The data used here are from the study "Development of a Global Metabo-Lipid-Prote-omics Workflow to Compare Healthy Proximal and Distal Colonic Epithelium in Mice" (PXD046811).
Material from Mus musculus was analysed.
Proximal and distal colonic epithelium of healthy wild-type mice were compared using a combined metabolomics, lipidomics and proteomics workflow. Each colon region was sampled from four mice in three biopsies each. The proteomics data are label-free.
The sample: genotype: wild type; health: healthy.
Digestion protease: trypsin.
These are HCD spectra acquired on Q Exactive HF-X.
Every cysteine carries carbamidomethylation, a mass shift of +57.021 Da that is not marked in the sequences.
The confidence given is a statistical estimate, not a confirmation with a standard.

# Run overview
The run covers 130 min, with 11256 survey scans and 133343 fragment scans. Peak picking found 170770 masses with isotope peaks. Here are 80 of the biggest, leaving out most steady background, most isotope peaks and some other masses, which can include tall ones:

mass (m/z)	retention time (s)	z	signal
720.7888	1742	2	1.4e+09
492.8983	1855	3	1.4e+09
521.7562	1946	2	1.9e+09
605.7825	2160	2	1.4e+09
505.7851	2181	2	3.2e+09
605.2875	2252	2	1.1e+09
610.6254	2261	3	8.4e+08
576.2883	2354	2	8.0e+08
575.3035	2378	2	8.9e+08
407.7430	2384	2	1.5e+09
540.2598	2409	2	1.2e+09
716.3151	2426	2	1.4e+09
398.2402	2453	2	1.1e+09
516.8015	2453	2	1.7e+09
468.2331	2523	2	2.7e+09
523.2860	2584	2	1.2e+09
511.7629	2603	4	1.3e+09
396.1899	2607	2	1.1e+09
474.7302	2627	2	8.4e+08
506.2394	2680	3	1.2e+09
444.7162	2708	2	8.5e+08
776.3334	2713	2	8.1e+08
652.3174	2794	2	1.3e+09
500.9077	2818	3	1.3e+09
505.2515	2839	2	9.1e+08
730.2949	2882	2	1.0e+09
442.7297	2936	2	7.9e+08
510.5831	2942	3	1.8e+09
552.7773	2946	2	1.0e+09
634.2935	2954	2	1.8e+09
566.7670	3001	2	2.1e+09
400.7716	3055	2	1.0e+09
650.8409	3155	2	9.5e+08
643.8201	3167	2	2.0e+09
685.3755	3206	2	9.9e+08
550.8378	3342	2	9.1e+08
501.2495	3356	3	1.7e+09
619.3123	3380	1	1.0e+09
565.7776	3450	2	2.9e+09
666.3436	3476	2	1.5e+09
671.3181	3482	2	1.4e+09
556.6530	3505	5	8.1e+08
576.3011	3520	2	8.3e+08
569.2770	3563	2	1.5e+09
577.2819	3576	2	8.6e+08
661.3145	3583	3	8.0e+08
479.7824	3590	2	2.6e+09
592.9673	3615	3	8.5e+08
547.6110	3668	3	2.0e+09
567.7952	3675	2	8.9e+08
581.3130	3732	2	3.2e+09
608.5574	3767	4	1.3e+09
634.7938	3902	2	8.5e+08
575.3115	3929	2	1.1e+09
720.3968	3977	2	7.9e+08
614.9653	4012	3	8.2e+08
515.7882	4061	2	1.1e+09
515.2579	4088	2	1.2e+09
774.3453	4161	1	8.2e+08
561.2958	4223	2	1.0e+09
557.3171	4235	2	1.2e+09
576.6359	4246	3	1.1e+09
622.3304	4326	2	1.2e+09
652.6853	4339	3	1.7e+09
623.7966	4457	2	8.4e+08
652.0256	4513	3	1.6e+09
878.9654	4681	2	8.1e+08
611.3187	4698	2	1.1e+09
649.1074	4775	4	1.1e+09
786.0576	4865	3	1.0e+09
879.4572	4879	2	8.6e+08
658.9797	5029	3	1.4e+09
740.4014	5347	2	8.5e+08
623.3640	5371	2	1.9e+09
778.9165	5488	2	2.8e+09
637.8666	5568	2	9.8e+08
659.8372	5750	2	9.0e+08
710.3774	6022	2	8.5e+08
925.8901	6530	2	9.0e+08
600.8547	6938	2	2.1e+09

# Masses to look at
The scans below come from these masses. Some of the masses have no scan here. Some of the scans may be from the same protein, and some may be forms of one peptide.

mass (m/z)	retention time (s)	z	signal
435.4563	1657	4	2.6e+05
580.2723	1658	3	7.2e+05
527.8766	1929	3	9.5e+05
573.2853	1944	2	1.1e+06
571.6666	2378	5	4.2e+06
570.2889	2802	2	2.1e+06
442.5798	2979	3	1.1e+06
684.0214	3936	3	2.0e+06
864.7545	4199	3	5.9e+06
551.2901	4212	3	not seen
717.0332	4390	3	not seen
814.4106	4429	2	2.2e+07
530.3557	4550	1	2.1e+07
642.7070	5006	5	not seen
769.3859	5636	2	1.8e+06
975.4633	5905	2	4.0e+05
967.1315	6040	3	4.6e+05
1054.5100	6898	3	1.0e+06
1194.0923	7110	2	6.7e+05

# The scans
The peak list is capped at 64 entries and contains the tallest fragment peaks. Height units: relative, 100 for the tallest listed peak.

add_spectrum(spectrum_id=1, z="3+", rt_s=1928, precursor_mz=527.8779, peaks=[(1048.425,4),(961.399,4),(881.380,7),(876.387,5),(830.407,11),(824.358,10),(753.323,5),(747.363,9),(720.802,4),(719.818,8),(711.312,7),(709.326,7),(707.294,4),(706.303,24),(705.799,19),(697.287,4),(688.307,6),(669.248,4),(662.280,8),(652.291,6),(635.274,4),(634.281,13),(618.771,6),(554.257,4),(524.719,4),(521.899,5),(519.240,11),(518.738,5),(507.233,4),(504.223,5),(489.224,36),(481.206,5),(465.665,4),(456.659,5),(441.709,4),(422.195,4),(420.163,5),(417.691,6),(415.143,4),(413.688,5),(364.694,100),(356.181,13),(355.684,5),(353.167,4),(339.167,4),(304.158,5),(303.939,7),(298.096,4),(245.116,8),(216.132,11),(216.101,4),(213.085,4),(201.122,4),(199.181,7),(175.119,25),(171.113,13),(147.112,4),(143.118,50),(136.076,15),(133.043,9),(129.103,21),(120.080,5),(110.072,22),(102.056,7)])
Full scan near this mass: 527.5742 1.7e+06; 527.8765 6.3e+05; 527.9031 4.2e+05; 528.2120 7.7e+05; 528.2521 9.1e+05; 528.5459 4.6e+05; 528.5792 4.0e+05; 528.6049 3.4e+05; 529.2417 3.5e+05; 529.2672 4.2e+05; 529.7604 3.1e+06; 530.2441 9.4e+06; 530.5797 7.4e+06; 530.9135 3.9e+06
What it could be:
#1 CSHFHCTYPGCR (0.90)
From: Zinc finger protein castor homolog 1 (Casz1, Q9CWL2)
Peaks accounted for:
y1	175.119
y4	489.224
y4²⁺	245.116
y5	652.291
y6	753.323
b5	669.248
b6²⁺	415.143
b7²⁺	465.665
b7-H2O²⁺	456.659
a1	133.043
int HFH	422.195
immonium H	110.072
immonium F	120.080
immonium Y	136.076

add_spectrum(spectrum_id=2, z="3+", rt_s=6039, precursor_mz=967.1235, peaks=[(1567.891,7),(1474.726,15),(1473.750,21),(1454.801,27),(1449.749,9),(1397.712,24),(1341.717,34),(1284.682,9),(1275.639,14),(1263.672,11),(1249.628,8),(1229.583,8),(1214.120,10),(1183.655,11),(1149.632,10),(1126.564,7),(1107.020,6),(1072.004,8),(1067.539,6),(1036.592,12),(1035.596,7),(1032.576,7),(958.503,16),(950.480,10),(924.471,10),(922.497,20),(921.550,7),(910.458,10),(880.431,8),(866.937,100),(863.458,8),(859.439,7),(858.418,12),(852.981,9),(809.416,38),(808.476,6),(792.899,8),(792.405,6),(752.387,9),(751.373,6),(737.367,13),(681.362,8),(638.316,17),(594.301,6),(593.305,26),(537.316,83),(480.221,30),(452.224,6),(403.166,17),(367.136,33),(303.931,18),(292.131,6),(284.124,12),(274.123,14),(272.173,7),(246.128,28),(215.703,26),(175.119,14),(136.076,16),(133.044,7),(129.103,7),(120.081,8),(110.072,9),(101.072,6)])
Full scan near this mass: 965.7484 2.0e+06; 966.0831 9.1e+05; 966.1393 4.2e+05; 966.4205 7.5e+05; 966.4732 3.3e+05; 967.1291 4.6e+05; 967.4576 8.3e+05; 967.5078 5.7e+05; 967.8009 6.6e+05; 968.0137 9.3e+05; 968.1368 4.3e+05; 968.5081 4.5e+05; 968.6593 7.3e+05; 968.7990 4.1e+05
What it could be:
#1 CLEAGINFMVYQPTPWEASSDSIKR (0.90)
From: Large ribosomal subunit protein uL18m (Mrpl18, Q9CQL5)
Peaks accounted for:
y1	175.119
y8	863.458
y11	1275.639
y11²⁺	638.316
y13	1473.750
y13²⁺	737.367
b2	274.123
b3	403.166
y14-H2O²⁺	792.405
y14-NH3²⁺	792.899
a1	133.044
a2	246.128
immonium Q	101.072
immonium F	120.081
immonium Y	136.076
Further peaks fit a co-eluting peptide: DNHLLGTFDLTGIPPAPR, 2+, precursor 967.51. Ions: y2 272.173, b3 367.136, b4 480.221, y5 537.316, b5 593.305, b7 751.373, y9 921.550, y11 1183.655, y13 1341.717, b13 1397.712, y14 1454.801, y15 1567.891

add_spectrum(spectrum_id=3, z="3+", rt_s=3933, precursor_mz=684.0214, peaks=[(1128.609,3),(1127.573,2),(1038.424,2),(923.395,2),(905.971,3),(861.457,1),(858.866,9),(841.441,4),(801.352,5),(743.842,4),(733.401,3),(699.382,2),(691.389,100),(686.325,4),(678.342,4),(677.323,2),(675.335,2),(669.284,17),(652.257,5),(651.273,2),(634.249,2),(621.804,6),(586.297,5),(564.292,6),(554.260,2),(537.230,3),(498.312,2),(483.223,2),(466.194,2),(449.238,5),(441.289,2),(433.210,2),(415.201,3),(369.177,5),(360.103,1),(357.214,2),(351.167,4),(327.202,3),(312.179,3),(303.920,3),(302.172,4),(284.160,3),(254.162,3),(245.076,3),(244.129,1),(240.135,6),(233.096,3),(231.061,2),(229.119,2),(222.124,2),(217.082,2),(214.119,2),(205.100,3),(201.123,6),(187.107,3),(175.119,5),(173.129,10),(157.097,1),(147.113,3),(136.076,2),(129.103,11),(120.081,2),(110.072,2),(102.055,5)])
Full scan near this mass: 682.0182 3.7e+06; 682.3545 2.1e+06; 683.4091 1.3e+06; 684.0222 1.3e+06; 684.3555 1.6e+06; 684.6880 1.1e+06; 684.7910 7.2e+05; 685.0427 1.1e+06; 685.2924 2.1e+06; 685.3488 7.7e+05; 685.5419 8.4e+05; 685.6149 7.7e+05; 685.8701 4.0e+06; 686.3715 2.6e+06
What it could be:
#1 [Gln->pyro-Glu]-QKENADPRPAVQFSNLPR (0.99)
From: Protein DDI1 homolog 2 (Ddi2, A2ADY9)
Peaks accounted for:
y1	175.119
y6	733.401
y7	861.457
y10	1128.609
y12²⁺	691.389
y15²⁺	841.441
y16²⁺	905.971
b2	240.135
b3	369.177
b4	483.223
b5	554.260
b6	669.284
y2-H2O	254.162
b2-H2O	222.124
b3-H2O	351.167
b4-NH3	466.194
b5-NH3	537.230
b6-H2O	651.273
b6-NH3	652.257
b11-H2O²⁺	586.297
precursor-NH3³⁺	678.342
immonium E	102.055
immonium F	120.081
Further peaks fit a co-eluting peptide: SLTMVEDNEDDDEDGEELLHHHR, 4+, precursor 684.54. Ions: b2 201.123, b3 302.172, y2 312.179, b4 433.210, y3 449.238, y5 699.382, y9 1127.573

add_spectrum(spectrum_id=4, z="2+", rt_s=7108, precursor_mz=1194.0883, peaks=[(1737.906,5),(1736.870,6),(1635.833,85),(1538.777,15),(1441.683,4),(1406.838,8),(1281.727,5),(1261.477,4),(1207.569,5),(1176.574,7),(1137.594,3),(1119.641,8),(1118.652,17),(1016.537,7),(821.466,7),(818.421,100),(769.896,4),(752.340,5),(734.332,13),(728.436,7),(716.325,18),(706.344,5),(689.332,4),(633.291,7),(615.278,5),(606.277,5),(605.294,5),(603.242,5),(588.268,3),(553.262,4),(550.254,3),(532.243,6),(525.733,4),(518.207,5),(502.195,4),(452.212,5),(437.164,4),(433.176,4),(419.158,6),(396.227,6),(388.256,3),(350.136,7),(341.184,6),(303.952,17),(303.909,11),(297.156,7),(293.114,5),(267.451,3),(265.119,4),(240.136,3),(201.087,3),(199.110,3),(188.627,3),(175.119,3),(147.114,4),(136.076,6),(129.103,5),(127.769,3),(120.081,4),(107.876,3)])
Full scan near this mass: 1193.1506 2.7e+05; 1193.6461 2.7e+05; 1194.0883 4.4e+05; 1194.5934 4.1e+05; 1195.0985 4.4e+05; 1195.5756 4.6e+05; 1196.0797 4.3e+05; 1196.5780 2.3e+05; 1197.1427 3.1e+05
What it could be:
#1 YEGSLTTPPCYPTVLWTVFR (0.98)
From: Carbonic anhydrase 12 (Ca12, Q8CI85)
Peaks accounted for:
y1	175.119
y6	821.466
y9	1118.652
y12	1538.777
y12²⁺	769.896
y13	1635.833
y13²⁺	818.421
y14	1736.870
b2	293.114
b3	350.136
b4	437.164
b5	550.254
b7	752.340
b4-H2O	419.158
b5-H2O	532.243
b6-H2O	633.291
b7-H2O	734.332
a2	265.119
int TP	199.110
int PPCY	518.207
immonium F	120.081
immonium Y	136.076

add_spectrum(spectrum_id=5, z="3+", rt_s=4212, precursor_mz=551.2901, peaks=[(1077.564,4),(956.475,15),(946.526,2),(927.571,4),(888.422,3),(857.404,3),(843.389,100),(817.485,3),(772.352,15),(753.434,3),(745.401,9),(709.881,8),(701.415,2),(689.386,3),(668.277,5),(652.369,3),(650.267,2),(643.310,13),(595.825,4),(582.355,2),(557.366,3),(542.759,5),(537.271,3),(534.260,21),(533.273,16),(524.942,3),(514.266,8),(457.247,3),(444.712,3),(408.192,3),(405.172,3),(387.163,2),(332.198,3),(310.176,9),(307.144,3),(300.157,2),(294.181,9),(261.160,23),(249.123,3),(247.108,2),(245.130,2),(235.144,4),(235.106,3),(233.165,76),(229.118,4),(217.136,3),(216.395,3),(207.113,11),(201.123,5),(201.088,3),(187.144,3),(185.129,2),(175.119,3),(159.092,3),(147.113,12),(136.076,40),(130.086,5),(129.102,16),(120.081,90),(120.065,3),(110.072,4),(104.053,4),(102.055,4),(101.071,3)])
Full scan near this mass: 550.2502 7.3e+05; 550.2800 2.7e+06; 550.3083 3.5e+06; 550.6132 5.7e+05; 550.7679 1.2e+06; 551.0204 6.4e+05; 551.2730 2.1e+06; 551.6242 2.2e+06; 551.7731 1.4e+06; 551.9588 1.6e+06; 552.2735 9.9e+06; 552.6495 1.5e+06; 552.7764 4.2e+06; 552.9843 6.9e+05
What it could be: no reliable match

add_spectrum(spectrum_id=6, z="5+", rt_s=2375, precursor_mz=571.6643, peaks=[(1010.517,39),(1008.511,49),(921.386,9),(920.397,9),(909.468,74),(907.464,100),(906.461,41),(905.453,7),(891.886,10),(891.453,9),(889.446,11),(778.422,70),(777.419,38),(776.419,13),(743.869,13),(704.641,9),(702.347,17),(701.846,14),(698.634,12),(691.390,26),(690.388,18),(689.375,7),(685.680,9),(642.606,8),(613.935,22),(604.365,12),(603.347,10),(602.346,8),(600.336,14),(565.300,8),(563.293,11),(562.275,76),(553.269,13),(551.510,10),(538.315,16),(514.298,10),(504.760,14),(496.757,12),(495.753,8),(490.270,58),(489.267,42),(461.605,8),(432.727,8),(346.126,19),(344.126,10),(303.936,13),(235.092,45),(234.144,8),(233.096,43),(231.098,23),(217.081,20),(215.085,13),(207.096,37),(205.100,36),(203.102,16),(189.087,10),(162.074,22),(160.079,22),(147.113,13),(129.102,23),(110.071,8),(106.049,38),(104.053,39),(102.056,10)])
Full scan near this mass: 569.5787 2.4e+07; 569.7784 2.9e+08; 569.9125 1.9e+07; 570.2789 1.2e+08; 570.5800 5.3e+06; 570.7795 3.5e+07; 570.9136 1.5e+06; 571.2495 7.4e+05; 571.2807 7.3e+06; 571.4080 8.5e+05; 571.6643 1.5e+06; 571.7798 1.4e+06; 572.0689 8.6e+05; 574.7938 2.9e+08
What it could be: not identified

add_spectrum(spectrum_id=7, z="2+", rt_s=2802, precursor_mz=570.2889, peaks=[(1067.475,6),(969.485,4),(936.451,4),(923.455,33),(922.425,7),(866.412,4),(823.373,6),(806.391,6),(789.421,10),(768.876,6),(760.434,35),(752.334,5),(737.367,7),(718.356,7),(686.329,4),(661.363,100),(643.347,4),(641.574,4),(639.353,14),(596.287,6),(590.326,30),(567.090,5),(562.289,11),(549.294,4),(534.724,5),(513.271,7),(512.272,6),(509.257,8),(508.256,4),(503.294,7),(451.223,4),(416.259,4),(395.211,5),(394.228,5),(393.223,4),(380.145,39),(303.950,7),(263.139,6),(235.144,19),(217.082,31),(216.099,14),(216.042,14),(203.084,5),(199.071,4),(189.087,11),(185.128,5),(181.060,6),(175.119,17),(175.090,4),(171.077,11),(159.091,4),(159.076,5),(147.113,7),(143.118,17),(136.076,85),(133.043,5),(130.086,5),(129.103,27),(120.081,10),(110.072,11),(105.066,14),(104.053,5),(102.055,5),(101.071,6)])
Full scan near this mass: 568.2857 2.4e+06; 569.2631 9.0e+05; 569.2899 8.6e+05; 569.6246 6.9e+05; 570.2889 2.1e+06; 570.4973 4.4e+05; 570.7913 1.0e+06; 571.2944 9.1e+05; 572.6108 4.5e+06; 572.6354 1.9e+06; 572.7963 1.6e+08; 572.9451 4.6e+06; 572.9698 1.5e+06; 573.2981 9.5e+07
What it could be:
#1 TDYVASSIQR (0.99)
From: NAD(P)H oxidase (H2O2-forming) (Duox2, A0A494BAW1)
Peaks accounted for:
y1	175.119
y3	416.259
y4	503.294
y5	590.326
y6	661.363
y7	760.434
b2	217.082
b3	380.145
y6-H2O	643.347
b2-H2O	199.071
a2	189.087
int AS	159.076
int YV-CO	235.144
int YV	263.139
immonium Q	101.071
immonium Y	136.076

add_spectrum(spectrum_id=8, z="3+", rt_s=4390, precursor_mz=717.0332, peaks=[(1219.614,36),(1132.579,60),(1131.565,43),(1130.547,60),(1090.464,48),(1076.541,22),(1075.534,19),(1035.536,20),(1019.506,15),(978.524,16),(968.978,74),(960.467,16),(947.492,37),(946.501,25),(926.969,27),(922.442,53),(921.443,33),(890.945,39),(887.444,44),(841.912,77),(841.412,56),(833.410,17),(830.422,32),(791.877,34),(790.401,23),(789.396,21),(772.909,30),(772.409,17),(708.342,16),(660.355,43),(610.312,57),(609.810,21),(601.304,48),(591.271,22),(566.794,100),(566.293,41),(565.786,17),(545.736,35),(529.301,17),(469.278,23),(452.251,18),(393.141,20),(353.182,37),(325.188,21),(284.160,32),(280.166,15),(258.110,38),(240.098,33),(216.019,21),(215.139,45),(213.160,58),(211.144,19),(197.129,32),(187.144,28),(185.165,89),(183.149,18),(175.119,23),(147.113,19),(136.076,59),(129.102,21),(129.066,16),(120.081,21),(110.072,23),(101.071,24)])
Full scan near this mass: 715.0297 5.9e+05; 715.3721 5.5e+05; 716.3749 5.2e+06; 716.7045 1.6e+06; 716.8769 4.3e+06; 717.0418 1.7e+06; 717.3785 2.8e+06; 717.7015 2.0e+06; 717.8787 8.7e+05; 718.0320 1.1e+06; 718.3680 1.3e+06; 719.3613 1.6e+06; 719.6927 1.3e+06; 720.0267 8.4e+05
What it could be:
#1 VLYNDLGAQVTEGKQ[Deamidated]DLER (0.45)
#2 VLYNDLGAQ[Deamidated]VTEGKQDLER (0.30)
#3 VLYN[Deamidated]DLGAQVTEGKQDLER (0.05)
The site of the modification is ambiguous.
From: Utrophin (Utrn, E9Q6R7), if the peptide is right
Peaks accounted for, taking the likeliest candidate:
y1	175.119
y9	1076.541
y14²⁺	772.909
y15²⁺	830.422
y16²⁺	887.444
y17²⁺	968.978
b2	213.160
y17-NH3²⁺	960.467
a2	185.165
immonium Q	101.071
immonium Y	136.076

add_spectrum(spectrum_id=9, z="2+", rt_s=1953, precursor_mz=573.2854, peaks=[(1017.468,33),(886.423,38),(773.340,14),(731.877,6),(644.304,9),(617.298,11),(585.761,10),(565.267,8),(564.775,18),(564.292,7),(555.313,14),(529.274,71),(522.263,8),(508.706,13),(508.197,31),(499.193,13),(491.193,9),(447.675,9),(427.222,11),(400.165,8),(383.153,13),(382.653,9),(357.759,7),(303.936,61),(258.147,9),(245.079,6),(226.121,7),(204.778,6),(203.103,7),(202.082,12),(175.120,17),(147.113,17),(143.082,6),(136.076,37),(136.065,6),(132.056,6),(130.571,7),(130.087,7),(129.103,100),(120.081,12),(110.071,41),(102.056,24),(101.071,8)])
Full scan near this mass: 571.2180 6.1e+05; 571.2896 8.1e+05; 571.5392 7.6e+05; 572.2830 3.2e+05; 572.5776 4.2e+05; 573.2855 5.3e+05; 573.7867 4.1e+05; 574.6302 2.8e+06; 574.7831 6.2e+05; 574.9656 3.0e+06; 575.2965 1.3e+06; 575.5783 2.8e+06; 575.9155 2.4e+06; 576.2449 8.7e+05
What it could be:
#1 KMLEDPQER (0.99)
From: Probable ATP-dependent RNA helicase DDX23 (Ddx23, D3Z0M9)
Peaks accounted for:
y1	175.120
y4	529.274
y5	644.304
y6	773.340
y7	886.423
y8	1017.468
b5	617.298
precursor-NH3²⁺	564.775
immonium Q	101.071
immonium E	102.056

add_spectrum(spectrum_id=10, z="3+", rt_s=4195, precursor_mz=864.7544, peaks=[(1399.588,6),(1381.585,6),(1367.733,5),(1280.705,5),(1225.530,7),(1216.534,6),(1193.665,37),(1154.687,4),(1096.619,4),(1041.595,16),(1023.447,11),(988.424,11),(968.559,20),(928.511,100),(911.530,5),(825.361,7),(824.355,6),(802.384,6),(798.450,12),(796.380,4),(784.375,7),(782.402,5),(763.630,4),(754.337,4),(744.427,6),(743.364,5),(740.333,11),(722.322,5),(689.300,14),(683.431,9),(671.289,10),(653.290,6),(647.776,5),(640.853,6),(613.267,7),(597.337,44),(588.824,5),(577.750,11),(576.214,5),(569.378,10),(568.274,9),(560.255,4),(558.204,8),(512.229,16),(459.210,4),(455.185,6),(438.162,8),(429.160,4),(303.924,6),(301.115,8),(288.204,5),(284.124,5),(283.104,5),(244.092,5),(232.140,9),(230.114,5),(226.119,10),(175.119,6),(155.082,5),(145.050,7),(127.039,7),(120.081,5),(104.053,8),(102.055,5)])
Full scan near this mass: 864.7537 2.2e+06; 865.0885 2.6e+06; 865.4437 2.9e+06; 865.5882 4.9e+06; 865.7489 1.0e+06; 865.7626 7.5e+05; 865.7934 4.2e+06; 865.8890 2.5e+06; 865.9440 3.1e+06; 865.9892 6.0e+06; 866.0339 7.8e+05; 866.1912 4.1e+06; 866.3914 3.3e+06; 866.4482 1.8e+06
What it could be:
#1 TQAQHSSPGEMASSPQGLDNPALLR (0.99)
From: Protein DDI1 homolog 2 (Ddi2, A2ADY9)
Peaks accounted for:
y1	175.119
y2	288.204
y5	569.378
y7	798.450
y8	911.530
y9	968.559
y10	1096.619
y11	1193.665
y11²⁺	597.337
y12	1280.705
y12²⁺	640.853
y13	1367.733
b2	230.114
b7	740.333
b10	1023.447
b10²⁺	512.229
b11²⁺	577.750
b12	1225.530
b12²⁺	613.267
b14	1399.588
y11-NH3²⁺	588.824
b3-NH3	284.124
b7-H2O	722.322
b13-H2O²⁺	647.776
b14-H2O	1381.585
int PG	155.082
int PQ	226.119
immonium E	102.055
immonium M	104.053

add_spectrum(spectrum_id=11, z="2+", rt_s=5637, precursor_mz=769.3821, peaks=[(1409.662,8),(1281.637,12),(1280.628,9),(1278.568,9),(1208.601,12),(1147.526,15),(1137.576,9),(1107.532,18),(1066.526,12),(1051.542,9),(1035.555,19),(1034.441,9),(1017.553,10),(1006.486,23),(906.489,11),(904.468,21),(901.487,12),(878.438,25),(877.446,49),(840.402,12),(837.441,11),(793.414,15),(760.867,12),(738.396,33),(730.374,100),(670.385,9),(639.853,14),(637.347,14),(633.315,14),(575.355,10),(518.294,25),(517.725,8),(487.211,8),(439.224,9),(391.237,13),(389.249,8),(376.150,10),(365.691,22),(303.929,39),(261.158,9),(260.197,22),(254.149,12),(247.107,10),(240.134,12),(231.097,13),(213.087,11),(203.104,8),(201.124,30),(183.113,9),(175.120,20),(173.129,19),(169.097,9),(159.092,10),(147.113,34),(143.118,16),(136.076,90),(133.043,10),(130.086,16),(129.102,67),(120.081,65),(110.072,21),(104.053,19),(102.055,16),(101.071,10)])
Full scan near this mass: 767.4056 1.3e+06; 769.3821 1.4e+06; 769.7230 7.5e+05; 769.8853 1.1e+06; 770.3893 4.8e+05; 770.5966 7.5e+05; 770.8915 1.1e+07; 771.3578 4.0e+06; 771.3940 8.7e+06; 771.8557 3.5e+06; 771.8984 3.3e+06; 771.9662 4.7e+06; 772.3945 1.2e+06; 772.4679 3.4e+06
What it could be:
#1 KENDDVFDALMLK (0.99)
From: Grainyhead-like protein 2 homolog (Grhl2, Q8K5C0)
Peaks accounted for:
y1	147.113
y2	260.197
y3	391.237
y5	575.355
y9	1051.542
y11	1280.628
y12	1409.662
b4	487.211
b9	1034.441
b9²⁺	517.725
b10	1147.526
b11	1278.568
y1-H2O	129.102
y1-NH3	130.086
b2-H2O	240.134
precursor-NH3²⁺	760.867
immonium E	102.055
immonium M	104.053
immonium F	120.081
y11 M+1	1281.637

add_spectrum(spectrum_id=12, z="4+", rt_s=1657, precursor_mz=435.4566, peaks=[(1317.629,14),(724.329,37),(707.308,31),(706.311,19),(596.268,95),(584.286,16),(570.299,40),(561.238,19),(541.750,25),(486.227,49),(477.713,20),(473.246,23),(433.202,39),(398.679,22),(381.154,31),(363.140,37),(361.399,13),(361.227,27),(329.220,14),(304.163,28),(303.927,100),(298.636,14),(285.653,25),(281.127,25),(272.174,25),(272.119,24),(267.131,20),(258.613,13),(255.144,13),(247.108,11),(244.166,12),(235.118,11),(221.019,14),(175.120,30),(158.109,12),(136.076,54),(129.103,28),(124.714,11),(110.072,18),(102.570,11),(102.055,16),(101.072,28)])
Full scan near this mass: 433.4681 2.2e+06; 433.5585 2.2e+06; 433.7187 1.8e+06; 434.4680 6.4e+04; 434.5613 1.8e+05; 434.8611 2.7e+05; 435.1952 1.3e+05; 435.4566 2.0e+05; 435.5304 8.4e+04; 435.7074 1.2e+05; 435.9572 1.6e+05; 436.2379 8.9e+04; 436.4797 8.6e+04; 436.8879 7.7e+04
What it could be:
#1 SRWDHNTGQSPSNPR (0.99)
From: NAD(P)H oxidase (H2O2-forming) (Duox2, A0A494BAW1)
Peaks accounted for:
y1	175.120
y2	272.174
y4	473.246
y5	570.299
y5²⁺	285.653
b6²⁺	398.679
b8²⁺	477.713
b9²⁺	541.750
y2-NH3	255.144
immonium Q	101.072
immonium H	110.072

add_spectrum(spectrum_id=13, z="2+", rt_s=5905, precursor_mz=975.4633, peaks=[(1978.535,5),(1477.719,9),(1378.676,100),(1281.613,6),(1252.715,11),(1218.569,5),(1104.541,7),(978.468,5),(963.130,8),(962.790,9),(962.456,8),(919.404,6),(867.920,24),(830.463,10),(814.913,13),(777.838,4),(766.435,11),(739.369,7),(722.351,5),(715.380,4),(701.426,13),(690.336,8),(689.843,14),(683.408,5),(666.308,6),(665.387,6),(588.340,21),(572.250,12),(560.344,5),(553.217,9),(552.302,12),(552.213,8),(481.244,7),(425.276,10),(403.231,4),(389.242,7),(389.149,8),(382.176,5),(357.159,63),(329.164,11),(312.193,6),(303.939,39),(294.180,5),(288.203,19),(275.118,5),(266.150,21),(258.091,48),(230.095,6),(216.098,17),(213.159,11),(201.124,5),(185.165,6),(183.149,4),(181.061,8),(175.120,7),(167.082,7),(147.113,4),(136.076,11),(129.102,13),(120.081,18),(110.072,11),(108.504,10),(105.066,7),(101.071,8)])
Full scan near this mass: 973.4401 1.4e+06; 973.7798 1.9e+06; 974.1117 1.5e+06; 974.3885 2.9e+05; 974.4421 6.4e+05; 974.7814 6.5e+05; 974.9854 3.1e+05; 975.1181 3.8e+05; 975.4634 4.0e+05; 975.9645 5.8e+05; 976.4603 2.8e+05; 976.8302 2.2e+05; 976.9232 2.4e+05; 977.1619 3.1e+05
What it could be:
#1 SQPCVPGFVQQGFDDLR (0.99)
From: Utrophin (Utrn, E9Q6R7)
Peaks accounted for:
y1	175.120
y2	288.203
y3	403.231
y6	722.351
y8	978.468
y11	1281.613
y12	1378.676
y12²⁺	689.843
y13²⁺	739.369
y15²⁺	867.920
b2	216.098
b5	572.250
int PCV	357.159
immonium Q	101.071
immonium F	120.081

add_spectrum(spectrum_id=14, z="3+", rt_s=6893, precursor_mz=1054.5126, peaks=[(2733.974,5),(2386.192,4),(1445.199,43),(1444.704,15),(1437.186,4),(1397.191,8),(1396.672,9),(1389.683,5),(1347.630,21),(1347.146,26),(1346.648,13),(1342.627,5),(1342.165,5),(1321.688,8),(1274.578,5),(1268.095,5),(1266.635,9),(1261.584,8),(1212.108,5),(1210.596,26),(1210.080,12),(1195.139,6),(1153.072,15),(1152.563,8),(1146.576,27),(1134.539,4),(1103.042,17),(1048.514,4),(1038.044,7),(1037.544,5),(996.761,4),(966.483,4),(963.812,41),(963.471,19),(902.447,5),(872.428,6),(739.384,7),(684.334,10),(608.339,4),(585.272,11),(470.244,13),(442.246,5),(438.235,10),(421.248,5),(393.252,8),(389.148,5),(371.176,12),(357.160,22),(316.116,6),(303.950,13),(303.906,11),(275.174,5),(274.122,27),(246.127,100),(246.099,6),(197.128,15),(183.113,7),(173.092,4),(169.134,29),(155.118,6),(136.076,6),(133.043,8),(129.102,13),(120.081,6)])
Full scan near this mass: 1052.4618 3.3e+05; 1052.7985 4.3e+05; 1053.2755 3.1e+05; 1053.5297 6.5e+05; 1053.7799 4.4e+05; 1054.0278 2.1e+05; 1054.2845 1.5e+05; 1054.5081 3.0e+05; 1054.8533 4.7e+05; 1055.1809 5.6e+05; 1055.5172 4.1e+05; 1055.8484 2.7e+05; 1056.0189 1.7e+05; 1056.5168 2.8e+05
What it could be:
#1 CLPVCIDVGTDNMALLKDPFYMGLYQK (0.99)
From: NAD-dependent malic enzyme, mitochondrial (Me2, Q99KE1)
Peaks accounted for:
y2	275.174
y3	438.235
y5	608.339
y6	739.384
y7	902.447
y9	1146.576
y10	1261.584
y11	1389.683
y16²⁺	966.483
y19²⁺	1103.042
y20²⁺	1152.563
y21²⁺	1210.080
y22²⁺	1266.635
y23²⁺	1346.648
y25²⁺	1444.704
y25³⁺	963.471
b2	274.122
b3	371.176
b4	470.244
y1-H2O	129.102
a1	133.043
a2	246.127
a4	442.246
precursor-H2O³⁺	1048.514
int PV-CO	169.134
int PV	197.128
int PVC	357.160
int CID	389.148
int PVCID	585.272
immonium F	120.081
immonium Y	136.076
y25³⁺ M+1	963.812
y20²⁺ M+1	1153.072
y23²⁺ M+1	1347.146
y25²⁺ M+1	1445.199

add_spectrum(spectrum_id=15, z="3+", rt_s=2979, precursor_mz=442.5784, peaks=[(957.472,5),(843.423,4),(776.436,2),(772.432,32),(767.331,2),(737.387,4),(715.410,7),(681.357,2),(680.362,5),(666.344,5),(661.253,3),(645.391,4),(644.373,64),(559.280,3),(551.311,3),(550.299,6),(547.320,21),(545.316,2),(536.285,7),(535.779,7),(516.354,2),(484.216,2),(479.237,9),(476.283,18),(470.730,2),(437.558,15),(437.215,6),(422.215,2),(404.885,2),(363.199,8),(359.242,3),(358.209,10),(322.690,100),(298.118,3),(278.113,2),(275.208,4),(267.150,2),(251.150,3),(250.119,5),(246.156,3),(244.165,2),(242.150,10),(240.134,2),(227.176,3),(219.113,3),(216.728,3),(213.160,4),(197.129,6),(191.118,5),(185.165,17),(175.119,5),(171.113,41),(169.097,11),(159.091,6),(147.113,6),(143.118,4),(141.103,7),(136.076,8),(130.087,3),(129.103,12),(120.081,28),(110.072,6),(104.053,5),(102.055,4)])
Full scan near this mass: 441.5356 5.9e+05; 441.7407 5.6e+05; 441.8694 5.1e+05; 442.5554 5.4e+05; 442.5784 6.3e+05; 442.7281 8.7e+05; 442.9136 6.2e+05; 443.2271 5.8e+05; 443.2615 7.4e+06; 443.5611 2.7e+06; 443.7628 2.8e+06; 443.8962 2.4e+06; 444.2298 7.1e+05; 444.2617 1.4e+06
What it could be:
#1 LHDALMELQKK (0.90)
From: Utrophin (Utrn, E9Q6R7)
Peaks accounted for:
y1	147.113
y2	275.208
y4	516.354
y5	645.391
y6	776.436
y10³⁺	404.885
b2	251.150
b4	437.215
b4²⁺	219.113
b5	550.299
y1-H2O	129.103
y1-NH3	130.087
immonium E	102.055
immonium M	104.053
immonium H	110.072
Further peaks fit a co-eluting peptide: LGAPALTSR, 2+, precursor 443.26. Ions: b2 171.113, y1 175.119, b3 242.150, y3 363.199, y4 476.283, y5 547.320, y6 644.373, y7 715.410, y8 772.432

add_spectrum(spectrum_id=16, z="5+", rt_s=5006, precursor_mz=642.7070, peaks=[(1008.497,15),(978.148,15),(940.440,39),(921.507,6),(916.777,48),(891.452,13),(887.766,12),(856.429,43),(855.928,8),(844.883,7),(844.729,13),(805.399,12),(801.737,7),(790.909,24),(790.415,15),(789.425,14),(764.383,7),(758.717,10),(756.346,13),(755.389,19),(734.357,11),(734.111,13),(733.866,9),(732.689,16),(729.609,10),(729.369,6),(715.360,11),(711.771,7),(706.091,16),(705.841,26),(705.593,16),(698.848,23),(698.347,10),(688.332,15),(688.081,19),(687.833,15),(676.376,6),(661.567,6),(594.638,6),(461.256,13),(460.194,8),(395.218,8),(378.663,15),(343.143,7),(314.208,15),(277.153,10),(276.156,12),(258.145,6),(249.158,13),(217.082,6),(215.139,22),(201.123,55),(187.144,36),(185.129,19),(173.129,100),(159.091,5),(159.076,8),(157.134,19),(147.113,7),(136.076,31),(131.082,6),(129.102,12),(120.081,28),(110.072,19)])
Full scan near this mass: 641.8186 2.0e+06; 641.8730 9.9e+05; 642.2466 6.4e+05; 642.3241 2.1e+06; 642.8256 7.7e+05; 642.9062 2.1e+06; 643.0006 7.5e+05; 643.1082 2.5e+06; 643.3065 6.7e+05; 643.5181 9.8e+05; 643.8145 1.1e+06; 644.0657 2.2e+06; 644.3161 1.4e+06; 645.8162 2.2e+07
What it could be:
#1 HHHTDGAYFGTGFPHMLFMVHPEYRPK (0.90)
From: Casein kinase II subunit beta (Csnk2b, P67871)
Peaks accounted for:
y1	147.113
y6	789.425
y6²⁺	395.218
y14²⁺	891.452
y14³⁺	594.638
y18³⁺	715.360
y19³⁺	764.383
b6²⁺	343.143
b7²⁺	378.663
b8²⁺	460.194
y1-H2O	129.102
immonium H	110.072
immonium F	120.081
immonium Y	136.076

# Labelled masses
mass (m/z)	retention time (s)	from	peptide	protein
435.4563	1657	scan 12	SRWDHNTGQSPSNPR	Duox2
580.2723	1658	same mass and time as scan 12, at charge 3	SRWDHNTGQSPSNPR	Duox2
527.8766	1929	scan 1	CSHFHCTYPGCR	Casz1
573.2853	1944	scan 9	KMLEDPQER	Ddx23
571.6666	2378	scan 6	no label	-
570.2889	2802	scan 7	TDYVASSIQR	Duox2
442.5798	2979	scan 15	LHDALMELQKK	Utrn
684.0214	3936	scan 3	[Gln->pyro-Glu]-QKENADPRPAVQFSNLPR	Ddi2
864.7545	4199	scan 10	TQAQHSSPGEMASSPQGLDNPALLR	Ddi2
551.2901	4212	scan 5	no label	-
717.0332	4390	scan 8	VLYNDLGAQVTEGKQ[Deamidated]DLER (only a guess)	Utrn, if the peptide is right
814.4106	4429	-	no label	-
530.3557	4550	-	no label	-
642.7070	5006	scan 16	HHHTDGAYFGTGFPHMLFMVHPEYRPK	Csnk2b
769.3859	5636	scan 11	KENDDVFDALMLK	Grhl2
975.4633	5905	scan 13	SQPCVPGFVQQGFDDLR	Utrn
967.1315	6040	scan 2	CLEAGINFMVYQPTPWEASSDSIKR	Mrpl18
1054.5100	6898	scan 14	CLPVCIDVGTDNMALLKDPFYMGLYQK	Me2
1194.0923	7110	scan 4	YEGSLTTPPCYPTVLWTVFR	Ca12

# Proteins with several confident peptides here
- Scans 3 and 10: 2 peptides of Protein DDI1 homolog 2 (Ddi2, A2ADY9). These scans cover residues 76-93 and 115-139 of its 399 residues.
- Scans 7 and 12: 2 peptides of NAD(P)H oxidase (H2O2-forming) (Duox2, A0A494BAW1). These scans cover residues 155-169 and 423-432 of its 1545 residues.
- Scans 13 and 15: 2 peptides of Utrophin (Utrn, E9Q6R7). These scans cover residues 415-425 and 867-883 of its 3430 residues. Scan 8 may belong here too.